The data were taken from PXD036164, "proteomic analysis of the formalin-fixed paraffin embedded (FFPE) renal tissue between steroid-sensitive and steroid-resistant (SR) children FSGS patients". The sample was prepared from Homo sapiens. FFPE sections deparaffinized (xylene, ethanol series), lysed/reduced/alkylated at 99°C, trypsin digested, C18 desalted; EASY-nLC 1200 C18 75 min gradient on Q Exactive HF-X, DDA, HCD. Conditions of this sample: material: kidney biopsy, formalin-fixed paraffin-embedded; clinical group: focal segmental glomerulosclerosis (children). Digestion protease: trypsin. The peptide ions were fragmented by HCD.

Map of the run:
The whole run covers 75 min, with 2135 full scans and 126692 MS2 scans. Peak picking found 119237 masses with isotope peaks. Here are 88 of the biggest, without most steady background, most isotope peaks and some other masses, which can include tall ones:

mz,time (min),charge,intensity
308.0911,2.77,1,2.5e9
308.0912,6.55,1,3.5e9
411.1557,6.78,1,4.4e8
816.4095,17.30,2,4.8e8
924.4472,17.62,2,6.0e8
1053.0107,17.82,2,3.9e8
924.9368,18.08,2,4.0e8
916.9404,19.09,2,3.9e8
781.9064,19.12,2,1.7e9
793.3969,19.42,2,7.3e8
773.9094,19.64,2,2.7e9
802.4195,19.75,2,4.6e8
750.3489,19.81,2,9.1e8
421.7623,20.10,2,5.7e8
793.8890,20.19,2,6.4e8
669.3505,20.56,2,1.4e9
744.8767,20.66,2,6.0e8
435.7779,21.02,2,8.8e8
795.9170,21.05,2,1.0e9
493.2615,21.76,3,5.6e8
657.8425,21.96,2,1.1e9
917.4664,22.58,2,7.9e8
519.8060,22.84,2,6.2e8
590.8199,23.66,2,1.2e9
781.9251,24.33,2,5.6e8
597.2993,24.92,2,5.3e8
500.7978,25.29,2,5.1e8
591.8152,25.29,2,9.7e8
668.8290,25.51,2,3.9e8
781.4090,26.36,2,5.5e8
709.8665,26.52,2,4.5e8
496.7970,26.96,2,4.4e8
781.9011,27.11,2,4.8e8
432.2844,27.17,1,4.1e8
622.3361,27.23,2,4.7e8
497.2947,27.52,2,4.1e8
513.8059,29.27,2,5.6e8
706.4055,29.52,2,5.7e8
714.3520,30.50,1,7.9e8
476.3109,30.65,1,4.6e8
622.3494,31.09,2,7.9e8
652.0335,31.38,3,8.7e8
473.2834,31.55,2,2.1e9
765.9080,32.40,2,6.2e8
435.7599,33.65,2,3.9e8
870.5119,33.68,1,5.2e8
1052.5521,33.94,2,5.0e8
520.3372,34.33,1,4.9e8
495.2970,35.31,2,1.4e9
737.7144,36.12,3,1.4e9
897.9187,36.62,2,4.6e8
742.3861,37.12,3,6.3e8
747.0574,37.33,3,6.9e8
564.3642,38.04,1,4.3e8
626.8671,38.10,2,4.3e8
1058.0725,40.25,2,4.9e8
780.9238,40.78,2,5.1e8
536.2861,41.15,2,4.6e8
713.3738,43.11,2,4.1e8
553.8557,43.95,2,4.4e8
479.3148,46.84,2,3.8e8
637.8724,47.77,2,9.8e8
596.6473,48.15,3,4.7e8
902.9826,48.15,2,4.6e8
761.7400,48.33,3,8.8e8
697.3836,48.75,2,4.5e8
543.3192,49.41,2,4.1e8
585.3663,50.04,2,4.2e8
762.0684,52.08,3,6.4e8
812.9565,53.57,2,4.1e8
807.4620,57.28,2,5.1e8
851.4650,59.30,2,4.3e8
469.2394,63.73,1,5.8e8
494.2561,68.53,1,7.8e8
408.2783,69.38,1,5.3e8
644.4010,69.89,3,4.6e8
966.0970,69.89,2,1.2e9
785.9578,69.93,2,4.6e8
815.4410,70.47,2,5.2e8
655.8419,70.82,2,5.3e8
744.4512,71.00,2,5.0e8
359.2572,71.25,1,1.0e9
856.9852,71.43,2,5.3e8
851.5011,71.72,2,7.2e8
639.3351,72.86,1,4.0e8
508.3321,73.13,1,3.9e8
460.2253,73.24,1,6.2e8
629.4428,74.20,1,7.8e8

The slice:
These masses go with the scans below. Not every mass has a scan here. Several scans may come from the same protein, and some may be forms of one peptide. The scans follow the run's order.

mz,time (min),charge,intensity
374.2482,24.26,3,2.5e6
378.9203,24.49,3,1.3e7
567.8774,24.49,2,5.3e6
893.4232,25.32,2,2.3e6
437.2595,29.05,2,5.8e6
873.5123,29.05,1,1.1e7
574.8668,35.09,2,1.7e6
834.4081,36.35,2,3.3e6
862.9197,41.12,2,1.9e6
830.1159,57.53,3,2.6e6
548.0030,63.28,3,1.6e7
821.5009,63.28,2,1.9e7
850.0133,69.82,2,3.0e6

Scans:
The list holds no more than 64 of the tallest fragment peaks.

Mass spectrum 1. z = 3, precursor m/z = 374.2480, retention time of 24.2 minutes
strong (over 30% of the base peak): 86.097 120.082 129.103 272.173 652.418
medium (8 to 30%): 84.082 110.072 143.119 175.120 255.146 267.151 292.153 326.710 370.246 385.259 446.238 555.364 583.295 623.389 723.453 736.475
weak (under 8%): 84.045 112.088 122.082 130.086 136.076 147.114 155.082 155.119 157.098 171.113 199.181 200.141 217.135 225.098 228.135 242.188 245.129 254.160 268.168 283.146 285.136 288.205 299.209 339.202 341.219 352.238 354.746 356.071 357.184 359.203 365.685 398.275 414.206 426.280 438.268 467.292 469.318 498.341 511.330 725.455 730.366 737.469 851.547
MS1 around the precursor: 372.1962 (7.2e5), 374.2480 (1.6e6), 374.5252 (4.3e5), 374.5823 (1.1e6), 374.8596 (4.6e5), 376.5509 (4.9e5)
Candidate: VGLKAPGIIPR, 99%
Source protein: ATP synthase F(1) complex subunit alpha, mitochondrial (ATP5F1A, P25705)
Interpreted peaks: 84.082 (K-17 immonium), 86.097 (L/I immonium), 112.088 (R-17 immonium), 129.103 (a(2)), 143.119 (int. GL-28), 155.082 (int. PG), 157.098 (b(2)), 171.113 (int. GL), 175.120 (y(1)), 200.141 (int. KA), 242.188 (a(3)), 254.160 (y(2)-18), 255.146 (y(2)-17), 268.168 (int. PGI), 272.173 (y(2)), 299.209 (int. GLK), 326.710 (y(6)^2+), 339.202 (int. APGI), 370.246 (int. GLKA), 385.259 (y(3)), 398.275 (b(4)), 426.280 (y(8)^2+), 469.318 (b(5)), 498.341 (y(4)), 511.330 (y(10)^2+), 555.364 (y(5)), 623.389 (b(7)), 652.418 (y(6)), 723.453 (y(7)), 736.475 (b(8)), 851.547 (y(8))

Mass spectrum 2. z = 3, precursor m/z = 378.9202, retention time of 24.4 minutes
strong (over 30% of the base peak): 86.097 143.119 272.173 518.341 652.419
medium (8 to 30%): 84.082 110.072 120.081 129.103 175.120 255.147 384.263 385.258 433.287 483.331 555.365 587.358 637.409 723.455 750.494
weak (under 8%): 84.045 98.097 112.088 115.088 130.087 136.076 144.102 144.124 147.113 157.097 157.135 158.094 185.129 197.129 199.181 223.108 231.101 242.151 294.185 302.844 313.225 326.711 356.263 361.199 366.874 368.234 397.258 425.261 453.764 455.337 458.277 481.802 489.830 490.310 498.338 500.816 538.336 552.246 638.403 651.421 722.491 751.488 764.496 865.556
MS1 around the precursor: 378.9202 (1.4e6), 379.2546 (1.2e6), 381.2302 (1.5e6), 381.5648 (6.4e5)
Compared with scan 1, this peptide measures about 14.02 Da heavier. The peaks in common include scan 1's y(1), y(2), y(3), y(4), y(5), y(6), y(6)^2+ and y(7). Shifted by that mass, divided by the ion's charge: scan 1's b(5) to 483.331, b(7) to 637.409, b(8) to 750.494, y(8)^2+ to 433.287, y(10)^2+ to 518.341.
Candidate: VGLK[+14.0157]APGIIPR, 90%
Source protein: ATP synthase F(1) complex subunit alpha, mitochondrial (ATP5F1A, P25705)
Interpreted peaks: 86.097 (L/I immonium), 112.088 (R-17 immonium), 129.103 (a(2)), 157.097 (b(2)), 158.094 (y(1)-17), 175.120 (y(1)), 255.147 (y(2)-17), 272.173 (y(2)), 313.225 (int. GLK[+14.0157]), 326.711 (y(6)^2+), 368.234 (y(3)-17), 384.263 (int. GLK[+14.0157]A), 385.258 (y(3)), 433.287 (y(8)^2+), 455.337 (a(5)), 483.331 (b(5)), 489.830 (y(9)^2+), 498.338 (y(4)), 518.341 (y(10)^2+), 538.336 (y(5)-17), 555.365 (y(5)), 637.409 (b(7)), 652.419 (y(6)), 723.455 (y(7)), 750.494 (b(8))

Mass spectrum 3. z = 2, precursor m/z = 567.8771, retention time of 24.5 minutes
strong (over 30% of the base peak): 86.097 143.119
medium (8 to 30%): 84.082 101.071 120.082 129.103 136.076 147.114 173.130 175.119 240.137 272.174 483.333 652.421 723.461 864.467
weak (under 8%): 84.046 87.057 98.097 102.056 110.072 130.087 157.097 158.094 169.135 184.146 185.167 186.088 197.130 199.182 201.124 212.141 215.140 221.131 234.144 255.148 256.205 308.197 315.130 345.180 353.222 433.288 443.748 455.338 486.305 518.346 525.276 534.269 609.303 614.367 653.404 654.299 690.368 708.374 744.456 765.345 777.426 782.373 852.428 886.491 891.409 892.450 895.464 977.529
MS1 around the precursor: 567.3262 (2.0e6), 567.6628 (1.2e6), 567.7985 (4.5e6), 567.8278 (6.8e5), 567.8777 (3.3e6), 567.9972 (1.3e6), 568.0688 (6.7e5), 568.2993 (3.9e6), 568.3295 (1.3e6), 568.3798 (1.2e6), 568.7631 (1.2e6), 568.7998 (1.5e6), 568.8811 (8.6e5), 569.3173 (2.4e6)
Same neutral mass as scan 2, at another charge and at about the same time. Recurring here: that scan's b(2), b(5), y(1), y(2), y(6), y(7), y(8)^2+ and y(10)^2+.
Candidate: VGLK[+14.0157]APGIIPR, 90%
Source protein: ATP synthase F(1) complex subunit alpha, mitochondrial (ATP5F1A, P25705)
Interpreted peaks: 86.097 (L/I immonium), 129.103 (a(2)), 157.097 (b(2)), 158.094 (y(1)-17), 175.119 (y(1)), 255.148 (y(2)-17), 272.174 (y(2)), 433.288 (y(8)^2+), 455.338 (a(5)), 483.333 (b(5)), 518.346 (y(10)^2+), 652.421 (y(6)), 723.461 (y(7))

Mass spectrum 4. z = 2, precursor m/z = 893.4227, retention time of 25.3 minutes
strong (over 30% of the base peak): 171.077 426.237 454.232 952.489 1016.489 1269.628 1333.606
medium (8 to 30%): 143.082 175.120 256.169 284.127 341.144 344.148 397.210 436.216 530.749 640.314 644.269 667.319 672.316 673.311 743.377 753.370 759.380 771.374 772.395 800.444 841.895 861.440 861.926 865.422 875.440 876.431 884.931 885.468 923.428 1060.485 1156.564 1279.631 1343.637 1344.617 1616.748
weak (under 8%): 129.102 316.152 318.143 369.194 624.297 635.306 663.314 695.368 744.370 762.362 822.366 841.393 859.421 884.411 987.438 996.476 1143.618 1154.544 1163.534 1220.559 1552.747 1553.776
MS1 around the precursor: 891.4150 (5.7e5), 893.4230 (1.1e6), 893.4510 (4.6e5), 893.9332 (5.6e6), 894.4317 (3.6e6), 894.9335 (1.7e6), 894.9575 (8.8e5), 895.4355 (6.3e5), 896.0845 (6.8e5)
Candidate: DDIVPWHTSM[+15.9949]QVADR, 90%
Source protein: Palmitoyl-protein thioesterase ABHD10, mitochondrial (ABHD10, Q9NUJ1)
Interpreted peaks: 175.120 (y(1)), 316.152 (a(3)), 344.148 (b(3)), 530.749 (y(9)^2+), 640.314 (y(11)-64^2+), 663.314 (y(11)-18^2+), 672.316 (y(11)^2+), 884.411 (precursor-18^2+), 923.428 (y(8)), 1060.485 (y(9)), 1279.631 (y(11)-64), 1343.637 (y(11))

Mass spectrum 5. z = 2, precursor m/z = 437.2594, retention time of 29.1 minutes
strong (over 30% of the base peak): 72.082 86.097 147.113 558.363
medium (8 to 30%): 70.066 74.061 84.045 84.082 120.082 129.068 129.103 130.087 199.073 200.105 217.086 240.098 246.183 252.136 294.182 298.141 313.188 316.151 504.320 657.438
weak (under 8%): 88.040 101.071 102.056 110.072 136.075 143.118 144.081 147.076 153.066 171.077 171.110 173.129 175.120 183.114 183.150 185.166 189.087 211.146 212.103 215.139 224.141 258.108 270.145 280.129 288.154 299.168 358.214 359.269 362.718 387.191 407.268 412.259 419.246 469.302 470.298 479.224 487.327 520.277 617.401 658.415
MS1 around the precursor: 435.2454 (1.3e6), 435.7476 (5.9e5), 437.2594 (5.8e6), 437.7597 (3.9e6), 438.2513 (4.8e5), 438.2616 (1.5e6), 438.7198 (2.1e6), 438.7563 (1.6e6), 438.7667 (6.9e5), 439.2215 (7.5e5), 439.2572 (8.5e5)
Candidate: [+27.9949]-STVAQLVK, 85%; else other, 15%
Source protein: ATP synthase F(1) complex subunit alpha, mitochondrial (ATP5F1A, P25705)
Interpreted peaks: 72.082 (V immonium), 74.061 (T immonium), 84.045 (Q-17 immonium), 84.082 (K-17 immonium), 86.097 (L/I immonium), 88.040 (a(1)), 101.071 (Q immonium), 129.103 (y(1)-18), 130.087 (y(1)-17), 147.113 (y(1)), 189.087 (a(2)), 199.073 (b(2)-18), 200.105 (int. AQ), 217.086 (b(2)), 246.183 (y(2)), 288.154 (a(3)), 298.141 (b(3)-18), 313.188 (int. AQL), 316.151 (b(3)), 359.269 (y(3)), 387.191 (b(4)), 412.259 (int. VAQL), 470.298 (y(4)-17), 487.327 (y(4)), 558.363 (y(5)), 657.438 (y(6))

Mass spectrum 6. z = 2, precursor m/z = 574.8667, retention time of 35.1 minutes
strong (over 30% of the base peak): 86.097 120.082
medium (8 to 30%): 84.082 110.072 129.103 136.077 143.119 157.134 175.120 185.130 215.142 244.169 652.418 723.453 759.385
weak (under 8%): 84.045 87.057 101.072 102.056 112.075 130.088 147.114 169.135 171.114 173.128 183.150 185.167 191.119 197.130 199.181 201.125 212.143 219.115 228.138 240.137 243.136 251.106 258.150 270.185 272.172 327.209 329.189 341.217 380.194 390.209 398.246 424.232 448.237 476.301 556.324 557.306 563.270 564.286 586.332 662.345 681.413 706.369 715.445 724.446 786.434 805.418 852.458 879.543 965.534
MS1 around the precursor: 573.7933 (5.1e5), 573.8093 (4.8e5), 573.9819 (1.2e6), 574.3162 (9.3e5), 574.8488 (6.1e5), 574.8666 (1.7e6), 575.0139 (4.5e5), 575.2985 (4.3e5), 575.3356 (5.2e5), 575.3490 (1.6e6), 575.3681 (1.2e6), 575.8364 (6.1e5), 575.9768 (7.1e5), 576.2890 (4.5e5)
Compared with scan 1, this peptide measures about 28.00 Da heavier. The peaks in common include that scan's y(1), y(2), y(6) and y(7). Moved by the same mass: scan 1's y(8) to 879.543.
Candidate: VGLK[+27.9949]APGIIPR, 90%
Source protein: ATP synthase F(1) complex subunit alpha, mitochondrial (ATP5F1A, P25705)
Interpreted peaks: 86.097 (L/I immonium), 129.103 (a(2)), 175.120 (y(1)), 270.185 (b(3)), 272.172 (y(2)), 341.217 (int. LK[+27.9949]A), 652.418 (y(6)), 723.453 (y(7)), 879.543 (y(8))

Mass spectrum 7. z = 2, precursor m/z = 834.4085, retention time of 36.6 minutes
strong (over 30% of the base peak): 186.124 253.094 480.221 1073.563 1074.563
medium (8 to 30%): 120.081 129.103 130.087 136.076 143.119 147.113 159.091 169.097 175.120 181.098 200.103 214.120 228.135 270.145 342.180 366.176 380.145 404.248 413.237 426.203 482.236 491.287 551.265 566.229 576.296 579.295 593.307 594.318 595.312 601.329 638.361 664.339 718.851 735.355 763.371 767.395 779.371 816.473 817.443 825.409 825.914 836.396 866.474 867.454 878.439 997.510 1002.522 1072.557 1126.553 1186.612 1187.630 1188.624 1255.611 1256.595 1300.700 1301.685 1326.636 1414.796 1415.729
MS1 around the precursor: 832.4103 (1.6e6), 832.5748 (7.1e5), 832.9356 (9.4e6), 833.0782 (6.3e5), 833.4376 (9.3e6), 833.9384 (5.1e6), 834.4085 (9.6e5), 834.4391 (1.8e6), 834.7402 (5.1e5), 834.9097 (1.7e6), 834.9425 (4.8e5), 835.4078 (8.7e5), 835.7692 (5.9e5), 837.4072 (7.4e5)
Candidate: NVQAEEMVEFSSGLK, 99%
Source protein: ATP synthase F(1) complex subunit alpha, mitochondrial (ATP5F1A, P25705)
Interpreted peaks: 120.081 (F immonium), 129.103 (y(1)-18), 130.087 (y(1)-17), 147.113 (y(1)), 186.124 (a(2)), 214.120 (b(2)), 342.180 (b(3)), 404.248 (y(4)), 491.287 (y(5)), 638.361 (y(6)), 718.851 (y(13)-18^2+), 767.395 (y(7)), 825.409 (precursor-18^2+), 825.914 (precursor-18^2+ M+1), 866.474 (y(8)), 997.510 (y(9)), 1126.553 (y(10)), 1255.611 (y(11)), 1326.636 (y(12))

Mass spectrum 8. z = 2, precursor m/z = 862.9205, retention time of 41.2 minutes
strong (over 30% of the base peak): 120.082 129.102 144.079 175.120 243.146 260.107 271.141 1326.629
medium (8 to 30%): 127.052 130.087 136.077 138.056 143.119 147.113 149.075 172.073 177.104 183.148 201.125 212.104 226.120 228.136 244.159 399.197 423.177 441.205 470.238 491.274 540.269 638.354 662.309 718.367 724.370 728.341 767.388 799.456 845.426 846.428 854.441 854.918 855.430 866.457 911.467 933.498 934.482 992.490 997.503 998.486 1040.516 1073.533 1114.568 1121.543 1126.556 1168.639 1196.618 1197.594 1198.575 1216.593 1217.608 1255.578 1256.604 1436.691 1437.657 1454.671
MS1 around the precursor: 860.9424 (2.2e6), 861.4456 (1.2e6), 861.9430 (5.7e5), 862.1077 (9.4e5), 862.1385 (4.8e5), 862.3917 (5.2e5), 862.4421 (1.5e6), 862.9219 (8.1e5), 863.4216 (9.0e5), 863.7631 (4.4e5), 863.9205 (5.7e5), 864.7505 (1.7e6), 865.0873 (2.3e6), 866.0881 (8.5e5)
Against scan 7, the neutral mass is about 57.02 Da heavier. Recurring here: scan 7's y(1), y(6), y(7), y(8), y(9), y(10) and y(12). Shifted by that mass: that scan's b(2) to 271.141, b(3) to 399.197.
Candidate: [+57.0215]-NVQAEEMVEFSSGLK, 90%
Source protein: ATP synthase F(1) complex subunit alpha, mitochondrial (ATP5F1A, P25705)
Interpreted peaks: 120.082 (F immonium), 129.102 (y(1)-18), 130.087 (y(1)-17), 144.079 (a(1)), 147.113 (y(1)), 172.073 (b(1)), 228.136 (int. VQ), 243.146 (a(2)), 271.141 (b(2)), 399.197 (b(3)), 470.238 (b(4)), 491.274 (y(5)), 638.354 (y(6)), 767.388 (y(7)), 866.457 (y(8)), 997.503 (y(9)), 1126.556 (y(10)), 1255.578 (y(11)), 1326.629 (y(12)), 1436.691 (y(13)-18), 1437.657 (y(13)-17), 1454.671 (y(13))

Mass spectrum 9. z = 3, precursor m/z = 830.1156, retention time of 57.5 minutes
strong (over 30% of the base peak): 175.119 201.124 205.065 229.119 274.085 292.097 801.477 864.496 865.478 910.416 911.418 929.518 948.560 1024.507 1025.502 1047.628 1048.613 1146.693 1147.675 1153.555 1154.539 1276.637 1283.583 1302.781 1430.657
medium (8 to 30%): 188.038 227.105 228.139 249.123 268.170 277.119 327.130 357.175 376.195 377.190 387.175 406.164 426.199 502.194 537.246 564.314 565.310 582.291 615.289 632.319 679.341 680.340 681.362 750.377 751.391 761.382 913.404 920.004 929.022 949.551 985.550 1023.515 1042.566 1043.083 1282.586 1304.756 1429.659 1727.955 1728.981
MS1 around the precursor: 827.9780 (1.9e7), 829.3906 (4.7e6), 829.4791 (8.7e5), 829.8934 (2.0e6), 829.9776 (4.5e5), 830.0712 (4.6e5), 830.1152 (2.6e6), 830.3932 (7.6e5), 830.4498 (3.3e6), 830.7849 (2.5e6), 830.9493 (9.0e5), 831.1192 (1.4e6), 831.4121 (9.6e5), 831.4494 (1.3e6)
Candidate: GM[+15.9949]SLNLEPDNVGVVVFGNDK[+14.0157]LIK, 60%; else GM[+15.9949]SLNLEPDNVGVVVFGND[+14.0157]KLIK, 20%; else GM[+15.9949]SLNLEPDNVGVVVFGNDKLIK[+14.0157], 5%; else other, 15%
Same sequence; the site is what is uncertain.
Source protein: ATP synthase F(1) complex subunit alpha, mitochondrial (ATP5F1A, P25705)
Interpreted peaks for the first candidate: 205.065 (b(2)), 274.085 (b(3)-18), 292.097 (b(3)), 327.130 (int. PDN), 387.175 (b(4)-18), 426.199 (int. PDNV), 502.194 (b(5)-17), 582.291 (int. PDNVGV), 615.289 (b(6)-17), 632.319 (b(6)), 801.477 (y(7)), 864.496 (y(16)^2+), 920.004 (y(17)-18^2+), 929.022 (y(17)^2+), 929.518 (y(17)^2+ M+1), 948.560 (y(8)), 985.550 (y(18)^2+), 1042.566 (y(19)^2+), 1047.628 (y(9)), 1146.693 (y(10)), 1302.781 (y(12)), 1727.955 (y(16))

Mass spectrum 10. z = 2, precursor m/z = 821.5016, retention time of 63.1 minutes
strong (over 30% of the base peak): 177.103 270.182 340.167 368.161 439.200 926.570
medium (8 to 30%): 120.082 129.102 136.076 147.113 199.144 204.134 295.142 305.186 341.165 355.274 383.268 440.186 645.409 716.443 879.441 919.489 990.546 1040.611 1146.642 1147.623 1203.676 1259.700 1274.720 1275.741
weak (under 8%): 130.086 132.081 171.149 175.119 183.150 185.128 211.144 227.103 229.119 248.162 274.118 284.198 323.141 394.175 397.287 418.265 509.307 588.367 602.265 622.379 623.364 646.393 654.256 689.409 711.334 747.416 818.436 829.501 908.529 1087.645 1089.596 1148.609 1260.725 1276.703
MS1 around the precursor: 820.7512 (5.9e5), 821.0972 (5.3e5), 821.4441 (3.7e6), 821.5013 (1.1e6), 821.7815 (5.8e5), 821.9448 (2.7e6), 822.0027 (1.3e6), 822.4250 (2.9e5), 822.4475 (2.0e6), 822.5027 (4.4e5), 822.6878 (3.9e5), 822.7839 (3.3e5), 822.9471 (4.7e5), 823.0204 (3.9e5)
Candidate: VVALIGVATAADTLVTK, 99%
Source protein: Palmitoyl-protein thioesterase ABHD10, mitochondrial (ABHD10, Q9NUJ1)
Interpreted peaks: 129.102 (y(1)-18), 130.086 (y(1)-17), 147.113 (y(1)), 171.149 (a(2)), 199.144 (b(2)), 248.162 (y(2)), 270.182 (b(3)), 355.274 (a(4)), 383.268 (b(4)), 747.416 (y(7)), 990.546 (y(10)), 1146.642 (y(12))

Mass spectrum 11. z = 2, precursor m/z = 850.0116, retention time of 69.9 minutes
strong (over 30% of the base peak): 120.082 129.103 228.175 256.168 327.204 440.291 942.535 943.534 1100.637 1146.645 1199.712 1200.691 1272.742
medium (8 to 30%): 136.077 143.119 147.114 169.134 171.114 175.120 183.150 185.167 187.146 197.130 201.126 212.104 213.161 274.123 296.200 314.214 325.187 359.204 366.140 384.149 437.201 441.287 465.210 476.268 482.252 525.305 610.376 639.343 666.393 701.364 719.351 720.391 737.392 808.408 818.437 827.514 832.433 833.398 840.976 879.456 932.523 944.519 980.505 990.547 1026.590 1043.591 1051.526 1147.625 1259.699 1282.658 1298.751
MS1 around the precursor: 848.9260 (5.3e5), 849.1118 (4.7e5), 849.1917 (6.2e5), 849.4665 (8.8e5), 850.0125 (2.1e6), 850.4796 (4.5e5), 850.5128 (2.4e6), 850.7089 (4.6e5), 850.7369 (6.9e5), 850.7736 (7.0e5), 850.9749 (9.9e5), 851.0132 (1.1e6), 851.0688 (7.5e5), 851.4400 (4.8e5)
Candidate: [+57.0215]-VVALIGVATAADTLVTK, 40%; else other, 60%
Source protein: Palmitoyl-protein thioesterase ABHD10, mitochondrial (ABHD10, Q9NUJ1), if the peptide is right
Interpreted peaks: 129.103 (a(1)), 147.114 (y(1)), 228.175 (a(2)), 256.168 (b(2)), 327.204 (b(3)), 440.291 (b(4)), 990.547 (y(10)), 1146.645 (y(12))

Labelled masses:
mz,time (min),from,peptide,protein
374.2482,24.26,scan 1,VGLKAPGIIPR,ATP5F1A
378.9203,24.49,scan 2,VGLK[+14.0157]APGIIPR,ATP5F1A
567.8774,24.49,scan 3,VGLK[+14.0157]APGIIPR,ATP5F1A
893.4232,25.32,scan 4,DDIVPWHTSM[+15.9949]QVADR,ABHD10
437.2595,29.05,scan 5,[+27.9949]-STVAQLVK,ATP5F1A
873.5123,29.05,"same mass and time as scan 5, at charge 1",[+27.9949]-STVAQLVK,ATP5F1A
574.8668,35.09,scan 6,VGLK[+27.9949]APGIIPR,ATP5F1A
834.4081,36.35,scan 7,NVQAEEMVEFSSGLK,ATP5F1A
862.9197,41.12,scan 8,[+57.0215]-NVQAEEMVEFSSGLK,ATP5F1A
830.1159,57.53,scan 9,GM[+15.9949]SLNLEPDNVGVVVFGNDK[+14.0157]LIK (site uncertain),ATP5F1A
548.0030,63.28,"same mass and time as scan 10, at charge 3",VVALIGVATAADTLVTK,ABHD10
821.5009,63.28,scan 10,VVALIGVATAADTLVTK,ABHD10
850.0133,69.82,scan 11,[+57.0215]-VVALIGVATAADTLVTK (only a guess),"ABHD10, if the peptide is right"

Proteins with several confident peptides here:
- Scans 1, 2, 3, 5, 6, 7, 8 and 9: 4 peptides of ATP synthase F(1) complex subunit alpha, mitochondrial (ATP5F1A, P25705). These scans cover residues 89-126, 172-182 and 254-261 of its 553 residues.
- Scans 4 and 10: 2 peptides of Palmitoyl-protein thioesterase ABHD10, mitochondrial (ABHD10, Q9NUJ1). These scans cover residues 169-185 and 249-263 of its 306 residues. Scan 11 may belong here too.